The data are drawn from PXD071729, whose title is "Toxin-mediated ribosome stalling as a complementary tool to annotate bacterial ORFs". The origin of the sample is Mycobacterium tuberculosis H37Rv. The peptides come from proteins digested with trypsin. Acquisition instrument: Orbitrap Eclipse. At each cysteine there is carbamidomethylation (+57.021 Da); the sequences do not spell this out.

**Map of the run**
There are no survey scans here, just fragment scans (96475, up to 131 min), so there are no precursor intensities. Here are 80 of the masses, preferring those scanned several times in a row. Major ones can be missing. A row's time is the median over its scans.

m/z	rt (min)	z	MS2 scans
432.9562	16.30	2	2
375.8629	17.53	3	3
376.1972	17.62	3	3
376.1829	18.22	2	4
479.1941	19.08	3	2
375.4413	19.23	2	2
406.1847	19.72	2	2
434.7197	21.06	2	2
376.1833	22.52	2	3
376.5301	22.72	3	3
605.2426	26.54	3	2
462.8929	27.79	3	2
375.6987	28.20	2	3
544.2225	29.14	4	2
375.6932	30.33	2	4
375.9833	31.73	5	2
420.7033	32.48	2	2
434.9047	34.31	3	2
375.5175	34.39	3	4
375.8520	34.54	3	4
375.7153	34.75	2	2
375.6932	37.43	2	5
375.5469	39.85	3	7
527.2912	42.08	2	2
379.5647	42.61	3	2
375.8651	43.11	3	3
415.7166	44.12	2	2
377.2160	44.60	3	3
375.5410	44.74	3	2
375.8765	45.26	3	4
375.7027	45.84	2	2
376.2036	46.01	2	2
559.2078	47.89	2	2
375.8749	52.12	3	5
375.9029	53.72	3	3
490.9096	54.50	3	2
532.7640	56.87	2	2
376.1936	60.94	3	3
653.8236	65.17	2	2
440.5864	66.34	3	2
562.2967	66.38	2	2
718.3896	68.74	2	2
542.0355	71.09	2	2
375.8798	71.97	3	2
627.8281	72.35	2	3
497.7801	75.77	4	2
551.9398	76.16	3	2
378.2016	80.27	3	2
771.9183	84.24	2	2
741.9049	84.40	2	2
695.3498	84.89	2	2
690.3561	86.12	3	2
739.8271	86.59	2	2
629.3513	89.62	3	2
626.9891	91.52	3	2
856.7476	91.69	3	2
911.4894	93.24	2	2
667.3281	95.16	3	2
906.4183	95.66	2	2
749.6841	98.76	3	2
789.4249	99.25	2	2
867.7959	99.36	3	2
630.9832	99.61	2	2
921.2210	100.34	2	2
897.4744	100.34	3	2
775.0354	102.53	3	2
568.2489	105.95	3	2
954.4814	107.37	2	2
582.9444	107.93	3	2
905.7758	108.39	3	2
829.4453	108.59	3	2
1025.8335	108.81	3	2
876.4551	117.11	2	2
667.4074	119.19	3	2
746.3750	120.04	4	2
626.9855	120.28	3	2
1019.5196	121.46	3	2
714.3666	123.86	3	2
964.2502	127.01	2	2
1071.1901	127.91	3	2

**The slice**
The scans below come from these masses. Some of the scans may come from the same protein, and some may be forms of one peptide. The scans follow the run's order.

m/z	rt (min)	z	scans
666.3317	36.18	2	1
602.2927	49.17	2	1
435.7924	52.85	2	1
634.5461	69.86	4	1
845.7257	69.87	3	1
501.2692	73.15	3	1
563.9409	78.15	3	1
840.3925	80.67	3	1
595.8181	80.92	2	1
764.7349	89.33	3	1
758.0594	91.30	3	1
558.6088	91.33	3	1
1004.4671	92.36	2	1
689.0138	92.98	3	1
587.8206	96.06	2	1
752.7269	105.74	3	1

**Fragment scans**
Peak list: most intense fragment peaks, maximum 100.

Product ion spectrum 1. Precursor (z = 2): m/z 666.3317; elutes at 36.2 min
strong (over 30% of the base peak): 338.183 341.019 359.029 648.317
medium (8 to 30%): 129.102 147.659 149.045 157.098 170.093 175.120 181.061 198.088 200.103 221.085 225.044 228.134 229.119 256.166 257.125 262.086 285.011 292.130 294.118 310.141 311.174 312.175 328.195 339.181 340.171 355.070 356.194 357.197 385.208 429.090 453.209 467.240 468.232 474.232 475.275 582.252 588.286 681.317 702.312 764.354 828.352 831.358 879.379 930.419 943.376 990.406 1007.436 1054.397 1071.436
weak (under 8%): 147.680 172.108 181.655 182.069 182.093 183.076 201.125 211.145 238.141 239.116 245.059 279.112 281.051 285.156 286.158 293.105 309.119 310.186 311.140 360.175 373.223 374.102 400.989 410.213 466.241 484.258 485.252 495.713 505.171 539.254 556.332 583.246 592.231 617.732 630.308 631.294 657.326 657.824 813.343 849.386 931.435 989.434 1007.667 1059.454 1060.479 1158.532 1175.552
Fragment ions: 129.10 (a2+); 157.10 (b2+); 175.12 (y1+); 256.17 (b3+); 360.18 (y6++); 385.21 (b4+); 474.23 (y8++); 475.28 (y4+); 588.29 (y10++); 657.33 (precursor-H2O++); 657.82 (precursor-NH3++); 702.31 (y6-NH3+); 831.36 (y7-NH3+); 930.42 (y8-NH3+); 1158.53 (y10-NH3+)
Sequence: GVVEVEEDSRGR
Est. probability: 0.90
Likely co-fragmented peptide: NM[Oxidation]QDM[Oxidation]VEDYR (2+, m/z 666.76): 262.09 (b2+); 338.18 (y2+); 453.21 (y3+); 505.17 (b4+); 582.25 (y4+); 681.32 (y5+); 828.35 (y6+)

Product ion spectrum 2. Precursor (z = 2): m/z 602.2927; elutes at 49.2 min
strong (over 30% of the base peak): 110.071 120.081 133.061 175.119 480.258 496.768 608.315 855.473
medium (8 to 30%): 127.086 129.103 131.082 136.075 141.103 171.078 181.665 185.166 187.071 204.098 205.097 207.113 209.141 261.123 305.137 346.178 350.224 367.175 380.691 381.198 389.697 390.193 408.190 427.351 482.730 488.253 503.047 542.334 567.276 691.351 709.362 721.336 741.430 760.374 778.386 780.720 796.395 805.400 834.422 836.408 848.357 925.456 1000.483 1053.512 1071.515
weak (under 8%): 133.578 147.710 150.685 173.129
Fragment ions: 110.07 (Imm-H); 120.08 (Imm-F); 133.06 (y1+); 187.07 (y2-NH3+); 204.10 (y2+); 205.10 (internal FG); 261.12 (y3+); 346.18 (b6-H2O++); 367.18 (b3+); 389.70 (b7-H2O++); 408.19 (y4+); 480.26 (b4+); 608.32 (b5+); 691.35 (b6-H2O+); 709.36 (b6+); 778.39 (b7-H2O+); 796.40 (b7+); 925.46 (b8-H2O+); 1000.48 (b9+); 1053.51 (b10-H2O+); 1071.52 (b10+)
Sequence: HTQLQTSFGAN
Est. probability: 0.99

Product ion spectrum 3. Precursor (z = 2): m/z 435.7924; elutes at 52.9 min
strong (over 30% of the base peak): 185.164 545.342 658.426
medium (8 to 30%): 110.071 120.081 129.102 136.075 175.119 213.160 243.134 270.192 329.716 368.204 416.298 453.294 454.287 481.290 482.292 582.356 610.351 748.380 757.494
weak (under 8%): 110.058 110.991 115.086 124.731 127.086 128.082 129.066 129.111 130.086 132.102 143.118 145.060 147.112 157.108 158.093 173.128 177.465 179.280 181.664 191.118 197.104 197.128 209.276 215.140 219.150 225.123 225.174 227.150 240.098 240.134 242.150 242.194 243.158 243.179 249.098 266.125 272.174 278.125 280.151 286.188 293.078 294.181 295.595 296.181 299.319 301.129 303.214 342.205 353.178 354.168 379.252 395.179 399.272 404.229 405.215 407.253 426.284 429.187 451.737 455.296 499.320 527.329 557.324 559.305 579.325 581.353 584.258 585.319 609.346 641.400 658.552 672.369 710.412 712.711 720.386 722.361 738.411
Fragment ions: 157.11 (y1-H2O+); 158.09 (y1-NH3+); 175.12 (y1+); 185.16 (a2+); 213.16 (b2+); 215.14 (internal IE-CO); 225.12 (internal IE-H2O); 243.13 (internal IE); 286.19 (y2-NH3+); 303.21 (y2+); 329.72 (y5++); 342.21 (internal VIE); 379.25 (y6++); 399.27 (y3-NH3+); 416.30 (y3+); 527.33 (y4-H2O+); 545.34 (y4+); 641.40 (y5-NH3+); 658.43 (y5+); 757.49 (y6+)
Sequence: IVIEIKR
Est. probability: 0.99

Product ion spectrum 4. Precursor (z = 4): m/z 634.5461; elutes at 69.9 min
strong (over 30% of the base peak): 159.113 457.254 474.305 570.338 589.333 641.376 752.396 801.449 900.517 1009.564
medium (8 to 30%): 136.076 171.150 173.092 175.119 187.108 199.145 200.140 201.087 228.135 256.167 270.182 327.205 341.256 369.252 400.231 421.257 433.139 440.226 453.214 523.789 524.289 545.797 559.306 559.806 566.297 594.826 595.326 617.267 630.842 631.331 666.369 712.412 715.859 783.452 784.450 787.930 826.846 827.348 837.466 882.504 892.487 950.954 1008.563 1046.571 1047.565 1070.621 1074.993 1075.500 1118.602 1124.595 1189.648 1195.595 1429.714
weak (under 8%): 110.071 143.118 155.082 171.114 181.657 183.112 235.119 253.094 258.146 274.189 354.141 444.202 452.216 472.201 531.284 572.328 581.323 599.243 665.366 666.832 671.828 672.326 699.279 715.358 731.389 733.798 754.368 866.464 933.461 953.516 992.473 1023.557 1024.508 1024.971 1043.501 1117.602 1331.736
Fragment ions: 110.07 (Imm-H); 136.08 (Imm-Y); 159.11 (a2+); 175.12 (y1+); 187.11 (b2+); 258.15 (b3+); 274.19 (y2+); 474.31 (y4+); 589.33 (y5+); 617.27 (b6-H2O+); 666.83 (y12++); 715.36 (y13++); 752.40 (y6+); 826.85 (b16-H2O++); 827.35 (b16-H2O++ iso1); 950.95 (y17++); 1023.56 (y9+); 1074.99 (y19++); 1075.50 (y19++ iso1); 1195.60 (y11+); 1429.71 (y13+)
Sequence: SVAETM[Oxidation]GNYHPHGDASIYDSLVR
Est. probability: 0.99
Likely co-fragmented peptide: VVGIVPNSTALAK (2+, m/z 634.88): 199.15 (b2+); 256.17 (b3+); 369.25 (b4+); 801.45 (y8+); 900.52 (y9+); 1070.62 (y11+)

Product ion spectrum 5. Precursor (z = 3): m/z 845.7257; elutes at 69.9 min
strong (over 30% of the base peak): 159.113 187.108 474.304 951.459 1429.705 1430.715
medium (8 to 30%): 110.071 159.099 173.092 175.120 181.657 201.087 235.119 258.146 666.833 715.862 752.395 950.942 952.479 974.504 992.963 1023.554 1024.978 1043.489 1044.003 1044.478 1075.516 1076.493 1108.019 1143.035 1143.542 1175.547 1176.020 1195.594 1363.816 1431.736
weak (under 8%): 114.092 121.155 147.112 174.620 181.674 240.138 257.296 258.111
Same neutral mass as scan 4, at another charge and at about the same time. The peaks in common include scan 4's y1+, y4+, y6+, y9+, y11+, y12++, y13+ and y17++.
Fragment ions: 110.07 (Imm-H); 159.11 (a2+); 173.09 (internal AE-CO); 175.12 (y1+); 187.11 (b2+); 201.09 (internal AE); 235.12 (internal HP); 240.14 (b3-H2O+); 258.15 (b3+); 474.30 (y4+); 666.83 (y12++); 752.40 (y6+); 950.94 (y17++); 1023.55 (y9+); 1195.59 (y11+); 1429.71 (y13+); 1430.72 (y13+ iso1)
Sequence: SVAETM[Oxidation]GNYHPHGDASIYDSLVR
Est. probability: 0.90

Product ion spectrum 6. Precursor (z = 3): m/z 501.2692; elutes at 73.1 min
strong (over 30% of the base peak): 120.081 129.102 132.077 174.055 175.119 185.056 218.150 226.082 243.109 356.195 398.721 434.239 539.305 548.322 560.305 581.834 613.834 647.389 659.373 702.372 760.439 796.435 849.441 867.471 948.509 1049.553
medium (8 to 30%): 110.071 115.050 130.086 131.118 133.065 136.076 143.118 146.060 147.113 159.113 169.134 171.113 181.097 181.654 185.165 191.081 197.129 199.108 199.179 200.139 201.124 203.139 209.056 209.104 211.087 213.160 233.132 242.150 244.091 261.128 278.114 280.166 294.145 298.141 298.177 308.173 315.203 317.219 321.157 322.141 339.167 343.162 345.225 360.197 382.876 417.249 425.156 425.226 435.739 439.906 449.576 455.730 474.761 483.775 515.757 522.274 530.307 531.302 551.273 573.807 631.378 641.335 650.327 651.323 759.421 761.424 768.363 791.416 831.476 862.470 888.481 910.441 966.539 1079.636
Fragment ions: 110.07 (Imm-H); 120.08 (Imm-F); 136.08 (Imm-Y); 175.12 (y1+); 226.08 (b2-NH3+); 233.13 (y4-NH3++); 243.11 (b2+); 280.17 (internal PTV-H2O); 298.18 (internal PTV); 308.17 (internal AHV); 339.17 (b3-NH3+); 356.20 (b3+); 382.88 (y10+++); 425.23 (y7++); 474.76 (y8++); 522.27 (y5-NH3+); 539.31 (y5+); 573.81 (y10++); 702.37 (y6+); 849.44 (y7+); 948.51 (y8+); 1049.55 (y9+)
Sequence: NQIPTVFYGAHVR
Est. probability: 0.99

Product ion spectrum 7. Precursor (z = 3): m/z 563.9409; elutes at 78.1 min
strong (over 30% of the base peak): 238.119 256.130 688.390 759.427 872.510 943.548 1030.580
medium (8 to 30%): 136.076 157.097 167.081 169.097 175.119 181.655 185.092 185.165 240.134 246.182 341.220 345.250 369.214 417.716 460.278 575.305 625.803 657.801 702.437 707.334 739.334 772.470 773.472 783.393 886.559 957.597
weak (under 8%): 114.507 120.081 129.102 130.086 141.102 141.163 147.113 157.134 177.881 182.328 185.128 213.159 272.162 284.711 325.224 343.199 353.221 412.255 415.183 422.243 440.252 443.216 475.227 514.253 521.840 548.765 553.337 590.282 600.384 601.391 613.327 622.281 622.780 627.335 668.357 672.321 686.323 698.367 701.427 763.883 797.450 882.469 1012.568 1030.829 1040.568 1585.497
Fragment ions: 120.08 (Imm-F); 136.08 (Imm-Y); 175.12 (y1+); 185.17 (a2+); 213.16 (b2+); 417.72 (y7++); 475.23 (y8++); 548.77 (y9++); 590.28 (y10-CH4SO++); 622.28 (y10++); 622.78 (y10++ iso1); 625.80 (y11-CH4SO++); 657.80 (y11++); 707.33 (y12-CH4SO++); 739.33 (y12++)
Sequence: VLYAM[Oxidation]FDSGFRPDR
Est. probability: 0.90
Likely co-fragmented peptide: APAIATGLALAR (2+, m/z 562.84): 169.10 (b2+); 240.13 (b3+); 353.22 (b4+); 600.38 (y6+); 772.47 (y8+)

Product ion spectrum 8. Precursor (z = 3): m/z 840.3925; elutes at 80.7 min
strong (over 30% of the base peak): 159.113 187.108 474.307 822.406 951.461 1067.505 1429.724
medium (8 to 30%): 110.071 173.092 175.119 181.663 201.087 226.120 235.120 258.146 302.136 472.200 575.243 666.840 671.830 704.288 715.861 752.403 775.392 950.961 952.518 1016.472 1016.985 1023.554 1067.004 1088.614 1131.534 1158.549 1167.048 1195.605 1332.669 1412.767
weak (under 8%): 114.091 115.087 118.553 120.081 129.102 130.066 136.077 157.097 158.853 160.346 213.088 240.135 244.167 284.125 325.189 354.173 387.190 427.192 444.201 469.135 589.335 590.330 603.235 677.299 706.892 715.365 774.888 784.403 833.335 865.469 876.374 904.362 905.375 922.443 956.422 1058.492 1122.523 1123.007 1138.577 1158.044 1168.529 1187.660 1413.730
Against scan 5, the neutral mass is about 16.00 Da lighter. Shared peaks include that scan's y1+, y4+, y6+, y9+, y11+, y12++, y13+ and y17++.
Fragment ions: 110.07 (Imm-H); 136.08 (Imm-Y); 159.11 (a2+); 173.09 (internal AE-CO); 175.12 (y1+); 187.11 (b2+); 201.09 (internal AE); 235.12 (internal HP); 240.14 (b3-H2O+); 258.15 (b3+); 284.13 (internal AET-H2O); 302.14 (internal AET); 387.19 (b4+); 472.20 (internal GNYH); 474.31 (y4+); 589.34 (y5+); 666.84 (y12++); 715.37 (y13++); 715.86 (y13++ iso1); 752.40 (y6+); 774.89 (y14-H2O++); 775.39 (y14-NH3++); 865.47 (y7+); 922.44 (y16++); 950.96 (y17++); 951.46 (y17++ iso1); 952.52 (y8+); 1016.47 (y18++); 1023.55 (y9+); 1058.49 (y19-NH3++); 1067.00 (y19++); 1067.51 (y19++ iso1); 1122.52 (y20-H2O++); 1123.01 (y20-NH3++); 1131.53 (y20++); 1138.58 (y10+); 1158.04 (y21-H2O++); 1158.55 (y21-NH3++); 1167.05 (y21++); 1195.61 (y11+); 1332.67 (y12+); 1429.72 (y13+)
Sequence: SVAETMGNYHPHGDASIYDSLVR
Est. probability: 0.99

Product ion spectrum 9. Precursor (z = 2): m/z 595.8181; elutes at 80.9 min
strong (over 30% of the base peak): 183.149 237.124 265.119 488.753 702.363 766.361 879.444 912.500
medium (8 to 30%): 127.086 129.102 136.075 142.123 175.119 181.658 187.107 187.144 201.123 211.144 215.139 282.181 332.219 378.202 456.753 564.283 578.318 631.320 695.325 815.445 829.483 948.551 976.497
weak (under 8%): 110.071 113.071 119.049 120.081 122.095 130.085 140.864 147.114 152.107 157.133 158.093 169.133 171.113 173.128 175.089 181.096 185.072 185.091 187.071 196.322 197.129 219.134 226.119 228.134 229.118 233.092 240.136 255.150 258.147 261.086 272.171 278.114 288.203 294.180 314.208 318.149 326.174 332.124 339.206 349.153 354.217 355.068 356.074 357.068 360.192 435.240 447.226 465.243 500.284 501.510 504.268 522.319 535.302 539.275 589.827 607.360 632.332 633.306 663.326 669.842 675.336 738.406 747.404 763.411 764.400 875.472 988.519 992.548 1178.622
Fragment ions: 158.09 (y1-NH3+); 175.12 (y1+); 187.14 (a2+); 197.13 (b2-H2O+); 215.14 (b2+); 282.18 (internal PLA); 288.20 (y2+); 294.18 (b3-H2O+); 435.24 (y3+); 456.75 (y8-CH4SO++); 488.75 (y8++); 500.28 (y4-CH4SO+); 539.28 (y9++); 564.28 (y4+); 631.32 (y5-CH4SO+); 695.33 (y5+); 702.36 (y6-CH4SO+); 766.36 (y6+); 815.45 (y7-CH4SO+); 879.44 (y7+); 912.50 (y8-CH4SO+); 976.50 (y8+)
Sequence: LTPLAMEM[Oxidation]LR
Est. probability: 0.99
Likely co-fragmented peptide: YNAVCSVYGHLHIPR (3+, m/z 595.97): 272.17 (y2+); 278.11 (b2+); 349.15 (b3+); 522.32 (y4+); 829.48 (y7+); 992.55 (y8+)

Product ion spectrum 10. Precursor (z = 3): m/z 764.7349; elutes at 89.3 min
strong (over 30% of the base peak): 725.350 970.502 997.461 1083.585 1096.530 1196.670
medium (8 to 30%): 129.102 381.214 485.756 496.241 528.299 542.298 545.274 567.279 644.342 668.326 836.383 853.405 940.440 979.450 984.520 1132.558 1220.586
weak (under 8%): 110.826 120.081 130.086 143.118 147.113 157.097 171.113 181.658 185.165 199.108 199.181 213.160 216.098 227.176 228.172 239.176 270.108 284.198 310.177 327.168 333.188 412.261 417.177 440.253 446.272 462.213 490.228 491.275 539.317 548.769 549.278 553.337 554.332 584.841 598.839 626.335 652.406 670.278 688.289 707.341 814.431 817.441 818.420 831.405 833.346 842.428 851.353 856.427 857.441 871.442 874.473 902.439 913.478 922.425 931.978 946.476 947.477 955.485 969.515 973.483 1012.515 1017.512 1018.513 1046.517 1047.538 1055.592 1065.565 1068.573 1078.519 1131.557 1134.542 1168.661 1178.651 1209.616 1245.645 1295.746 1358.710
Fragment ions: 120.08 (Imm-F); 129.10 (y1-H2O+); 130.09 (y1-NH3+); 143.12 (internal GL-CO); 147.11 (y1+); 157.10 (internal VG); 171.11 (internal GL); 185.17 (internal IV-CO); 199.11 (internal PT); 199.18 (internal LI-CO); 213.16 (internal IV); 216.10 (internal SQ); 227.18 (internal LI); 228.17 (b2+); 270.11 (internal GPD); 284.20 (internal GLI); 310.18 (y2+); 327.17 (internal PTAG); 381.21 (y3+); 417.18 (internal GPDF); 440.25 (internal PTAGL); 462.21 (y9-NH3++); 485.76 (b10++); 490.23 (y10-H2O++); 496.24 (y4+); 542.30 (b11++); 548.77 (y11++); 553.34 (internal PTAGLI); 567.28 (y5+); 598.84 (b12++); 626.34 (b6-H2O+); 644.34 (b6+); 668.33 (y6+); 707.34 (y7-H2O+); 725.35 (y7+); 836.38 (y8-NH3+); 853.41 (y8+); 913.48 (b9+); 922.43 (y9-H2O+); 940.44 (y9+); 970.50 (b10+); 979.45 (y10-H2O+); 997.46 (y10+); 1055.59 (a11+); 1078.52 (y11-H2O+); 1083.59 (b11+); 1096.53 (y11+); 1178.65 (b12-H2O+); 1196.67 (b12+); 1209.62 (y12+); 1295.75 (b13+)
Sequence: VKGPDFPTAGLIVGSQGTADAYK
Est. probability: 0.99
Likely co-fragmented peptide: AGIQGADAFAAVSSGDNSNIISAR (3+, m/z 764.71): 333.19 (y3+); 446.27 (y4+); 831.41 (b9+); 874.47 (y8+); 902.44 (b10+); 1220.59 (y12+)

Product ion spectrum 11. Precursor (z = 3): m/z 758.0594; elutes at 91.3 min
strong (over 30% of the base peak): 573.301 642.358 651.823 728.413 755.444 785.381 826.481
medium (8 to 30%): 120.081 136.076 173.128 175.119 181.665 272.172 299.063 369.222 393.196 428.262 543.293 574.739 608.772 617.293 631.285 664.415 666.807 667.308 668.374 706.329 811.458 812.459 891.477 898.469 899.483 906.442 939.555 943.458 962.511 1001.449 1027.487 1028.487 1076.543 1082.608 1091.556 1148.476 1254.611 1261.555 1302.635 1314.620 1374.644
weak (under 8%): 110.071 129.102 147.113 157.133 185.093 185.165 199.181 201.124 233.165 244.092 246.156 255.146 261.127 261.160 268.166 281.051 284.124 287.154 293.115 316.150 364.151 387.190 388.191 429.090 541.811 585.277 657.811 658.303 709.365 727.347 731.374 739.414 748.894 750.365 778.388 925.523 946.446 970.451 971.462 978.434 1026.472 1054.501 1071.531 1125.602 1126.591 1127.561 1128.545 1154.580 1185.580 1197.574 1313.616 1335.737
Fragment ions: 110.07 (Imm-H); 120.08 (Imm-F); 175.12 (y1+); 255.15 (y2-NH3+); 272.17 (y2+); 369.22 (y7-H2O++); 428.26 (y4+); 543.29 (y5+); 642.36 (y6+); 666.81 (b12++); 667.31 (b12++ iso1); 709.37 (b6+); 755.44 (y7+); 778.39 (b7-H2O+); 826.48 (y8+); 939.56 (y9+); 943.46 (b8+); 1054.50 (b10-NH3+); 1071.53 (b10+); 1185.58 (b11+)
Sequence: HTQLQTSFGANM[Oxidation]LAIVDGVPR picked at isotope +1
Est. probability: 0.99

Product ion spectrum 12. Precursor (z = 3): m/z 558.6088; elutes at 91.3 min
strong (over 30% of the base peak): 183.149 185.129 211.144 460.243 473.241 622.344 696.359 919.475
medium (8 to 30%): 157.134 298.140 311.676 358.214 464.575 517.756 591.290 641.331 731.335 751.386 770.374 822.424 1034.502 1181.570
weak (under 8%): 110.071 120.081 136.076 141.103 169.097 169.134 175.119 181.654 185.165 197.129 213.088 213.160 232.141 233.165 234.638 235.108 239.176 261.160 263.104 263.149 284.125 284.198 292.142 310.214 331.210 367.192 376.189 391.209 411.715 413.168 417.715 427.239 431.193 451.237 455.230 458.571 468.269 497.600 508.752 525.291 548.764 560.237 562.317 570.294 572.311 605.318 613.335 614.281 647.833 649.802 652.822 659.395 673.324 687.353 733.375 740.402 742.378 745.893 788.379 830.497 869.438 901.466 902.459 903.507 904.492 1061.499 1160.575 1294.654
Compared with scan 7, the neutral mass is about 16.00 Da lighter. Recurring here: scan 7's b2+, y1+, y7++ and y9++. Shifted by that mass, divided by the ion's charge: that scan's y10++ to 614.28, y11++ to 649.80, y12++ to 731.34.
Fragment ions: 120.08 (Imm-F); 136.08 (Imm-Y); 175.12 (y1+); 185.17 (a2+); 213.16 (b2+); 263.15 (y4-H2O++); 358.21 (b3-H2O+); 417.72 (y7++); 525.29 (y4-H2O+); 548.76 (y9++); 614.28 (y10++); 649.80 (y11++); 731.34 (y12++)
Sequence: VLYAMFDSGFRPDR
Est. probability: 0.90
Likely co-fragmented peptide: IAVPLFDPAEPGHVGR (3+, m/z 558.97): 185.13 (b2+); 232.14 (y2+); 284.20 (b3+); 331.21 (y3+); 468.27 (y4+); 622.34 (y6+); 751.39 (y7+); 822.42 (y8+); 919.48 (y9+); 1034.50 (y10+); 1181.57 (y11+); 1294.65 (y12+)

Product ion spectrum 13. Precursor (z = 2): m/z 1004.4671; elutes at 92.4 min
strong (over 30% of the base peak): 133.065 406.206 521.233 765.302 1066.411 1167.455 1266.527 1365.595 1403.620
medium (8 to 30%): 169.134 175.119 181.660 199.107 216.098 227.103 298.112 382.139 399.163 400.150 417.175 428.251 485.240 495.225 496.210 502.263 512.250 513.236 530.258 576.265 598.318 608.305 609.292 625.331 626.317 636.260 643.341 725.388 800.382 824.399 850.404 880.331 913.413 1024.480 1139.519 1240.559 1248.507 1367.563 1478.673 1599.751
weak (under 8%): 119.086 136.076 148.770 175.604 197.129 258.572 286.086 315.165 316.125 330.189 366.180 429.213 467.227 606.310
Fragment ions: 175.12 (y1+); 216.10 (b2+); 315.17 (internal NSL); 316.13 (internal NNS); 399.16 (b4-H2O+); 400.15 (b4-NH3+); 406.21 (y4+); 417.18 (b4+); 428.25 (internal NSLL); 429.21 (internal NNSL); 502.26 (a5+); 512.25 (b5-H2O+); 513.24 (b5-NH3+); 521.23 (y5+); 530.26 (b5+); 625.33 (b6-H2O+); 626.32 (b6-NH3+); 636.26 (y6+); 643.34 (b6+); 725.39 (b7-NH3+); 765.30 (y7+); 880.33 (y8+); 1066.41 (y9+); 1167.46 (y10+); 1248.51 (y11-H2O+); 1266.53 (y11+); 1365.60 (y12+); 1478.67 (y13+)
Sequence: TNNSLLVVTWDEDDGSSR
Est. probability: 0.99

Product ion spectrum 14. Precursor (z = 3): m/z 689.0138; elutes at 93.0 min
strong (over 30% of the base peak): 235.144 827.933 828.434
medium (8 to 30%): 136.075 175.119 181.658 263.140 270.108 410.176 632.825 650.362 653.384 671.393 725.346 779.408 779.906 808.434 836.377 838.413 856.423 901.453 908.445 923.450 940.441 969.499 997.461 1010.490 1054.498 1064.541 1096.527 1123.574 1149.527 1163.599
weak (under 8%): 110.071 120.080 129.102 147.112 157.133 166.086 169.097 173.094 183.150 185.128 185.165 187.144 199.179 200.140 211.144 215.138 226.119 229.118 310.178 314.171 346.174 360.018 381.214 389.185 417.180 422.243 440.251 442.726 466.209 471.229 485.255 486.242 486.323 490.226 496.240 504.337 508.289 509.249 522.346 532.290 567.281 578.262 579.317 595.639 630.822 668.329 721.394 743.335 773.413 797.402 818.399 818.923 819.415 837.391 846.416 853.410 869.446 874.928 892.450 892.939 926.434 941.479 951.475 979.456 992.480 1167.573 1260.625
Against scan 10, the neutral mass is about 227.16 Da lighter. The peaks in common include scan 10's y4+, y5+, y6+, y7+, y8+, y9+, y10+ and y11+. Moved by the same mass: that scan's b6+ to 417.18 (b4+ here), b10+ to 743.34 (b8+ here), b11+ to 856.42 (b9+ here), b12+ to 969.50 (b10+ here).
Fragment ions: 120.08 (Imm-F); 129.10 (y1-H2O+); 136.08 (Imm-Y); 147.11 (y1+); 270.11 (b3+); 310.18 (y2+); 381.21 (y3+); 389.19 (a4+); 417.18 (b4+); 440.25 (internal PTAGL); 490.23 (y10-H2O++); 496.24 (y4+); 567.28 (y5+); 668.33 (y6+); 725.35 (y7+); 743.34 (b8+); 836.38 (y8-NH3+); 838.41 (b9-H2O+); 853.41 (y8+); 856.42 (b9+); 940.44 (y9+); 951.48 (b10-H2O+); 969.50 (b10+); 979.46 (y10-H2O+); 997.46 (y10+); 1096.53 (y11+)
Sequence: GPDFPTAGLIVGSQGTADAYK
Est. probability: 0.99

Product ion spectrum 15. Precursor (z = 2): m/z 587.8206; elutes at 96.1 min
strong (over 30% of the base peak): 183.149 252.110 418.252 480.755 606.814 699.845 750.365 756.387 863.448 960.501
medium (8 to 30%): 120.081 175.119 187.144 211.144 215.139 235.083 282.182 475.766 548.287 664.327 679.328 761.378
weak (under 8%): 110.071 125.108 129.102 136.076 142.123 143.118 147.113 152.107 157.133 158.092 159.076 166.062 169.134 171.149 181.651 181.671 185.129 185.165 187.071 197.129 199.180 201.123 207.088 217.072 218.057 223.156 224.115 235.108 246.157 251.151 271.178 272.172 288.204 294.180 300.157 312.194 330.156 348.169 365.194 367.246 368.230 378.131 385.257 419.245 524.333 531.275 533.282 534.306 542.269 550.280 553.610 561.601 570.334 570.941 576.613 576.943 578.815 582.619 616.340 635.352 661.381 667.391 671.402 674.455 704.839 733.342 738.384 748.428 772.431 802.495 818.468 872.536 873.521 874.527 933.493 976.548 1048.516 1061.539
Against scan 9, the neutral mass is about 15.99 Da lighter. The peaks in common include scan 9's b2+, y1+ and y2+. Shifted by that mass: scan 9's y3+ to 419.25, y4+ to 548.29, y5+ to 679.33, y6+ to 750.37, y7+ to 863.45.
Fragment ions: 157.13 (internal LA-CO); 158.09 (y1-NH3+); 175.12 (y1+); 183.15 (internal PL-CO); 185.13 (internal LA); 187.14 (a2+); 197.13 (b2-H2O+); 211.14 (internal PL); 215.14 (b2+); 271.18 (y2-NH3+); 282.18 (internal PLA); 288.20 (y2+); 294.18 (b3-H2O+); 312.19 (b3+); 419.25 (y3+); 480.76 (y8++); 531.28 (y9++); 542.27 (internal PLAME); 548.29 (y4+); 578.82 (precursor-H2O++); 679.33 (y5+); 733.34 (y6-NH3+); 738.38 (b7-H2O+); 750.37 (y6+); 863.45 (y7+); 960.50 (y8+)
Sequence: LTPLAMEMLR
Est. probability: 0.99

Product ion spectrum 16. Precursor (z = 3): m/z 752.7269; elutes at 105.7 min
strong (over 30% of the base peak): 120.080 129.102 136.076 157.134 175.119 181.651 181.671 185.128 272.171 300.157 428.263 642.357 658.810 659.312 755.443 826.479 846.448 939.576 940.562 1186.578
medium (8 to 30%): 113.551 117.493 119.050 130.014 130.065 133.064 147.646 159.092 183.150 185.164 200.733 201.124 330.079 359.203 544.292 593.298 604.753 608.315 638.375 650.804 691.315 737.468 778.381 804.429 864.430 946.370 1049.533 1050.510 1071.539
Fragment ions: 120.08 (Imm-F); 175.12 (y1+); 272.17 (y2+); 428.26 (y4+); 608.32 (b5+); 642.36 (y6+); 658.81 (b12++); 659.31 (b12++ iso1); 755.44 (y7+); 778.38 (b7-H2O+); 826.48 (y8+); 939.58 (y9+); 1071.54 (b10+)
Sequence: HTQLQTSFGANMLAIVDGVPR picked at isotope +1
Est. probability: 0.90

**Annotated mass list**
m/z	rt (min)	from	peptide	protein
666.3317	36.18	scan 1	GVVEVEEDSRGR	gyrA
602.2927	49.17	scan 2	HTQLQTSFGAN	gyrA
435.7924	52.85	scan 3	IVIEIKR	gyrA
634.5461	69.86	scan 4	SVAETM[Oxidation]GNYHPHGDASIYDSLVR	gyrA
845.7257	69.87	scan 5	SVAETM[Oxidation]GNYHPHGDASIYDSLVR	gyrA
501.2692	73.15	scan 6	NQIPTVFYGAHVR	sapM
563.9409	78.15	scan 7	VLYAM[Oxidation]FDSGFRPDR	gyrA
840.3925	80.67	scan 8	SVAETMGNYHPHGDASIYDSLVR	gyrA
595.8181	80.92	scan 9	LTPLAMEM[Oxidation]LR	gyrA
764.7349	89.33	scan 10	VKGPDFPTAGLIVGSQGTADAYK	gyrA
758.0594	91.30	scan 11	HTQLQTSFGANM[Oxidation]LAIVDGVPR picked at isotope +1	gyrA
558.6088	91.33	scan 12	VLYAMFDSGFRPDR	gyrA
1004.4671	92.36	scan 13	TNNSLLVVTWDEDDGSSR	sapM
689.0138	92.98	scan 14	GPDFPTAGLIVGSQGTADAYK	gyrA
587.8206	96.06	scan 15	LTPLAMEMLR	gyrA
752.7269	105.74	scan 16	HTQLQTSFGANMLAIVDGVPR picked at isotope +1	gyrA

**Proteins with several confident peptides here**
- Scans 1, 2, 3, 4, 5, 7, 8, 9, 10, 11, 12, 14, 15 and 16: 9 peptides of DNA gyrase subunit A (gyrA, P9WG47). These scans cover residues 55-68, 76-98, 134-143, 223-245, 255-266, 314-320 and 334-354 of its 838 residues.
- Scans 6 and 13: 2 peptides of Phosphatidylinositol-3-phosphatase (sapM, O53361). These scans cover residues 228-258 of its 299 residues.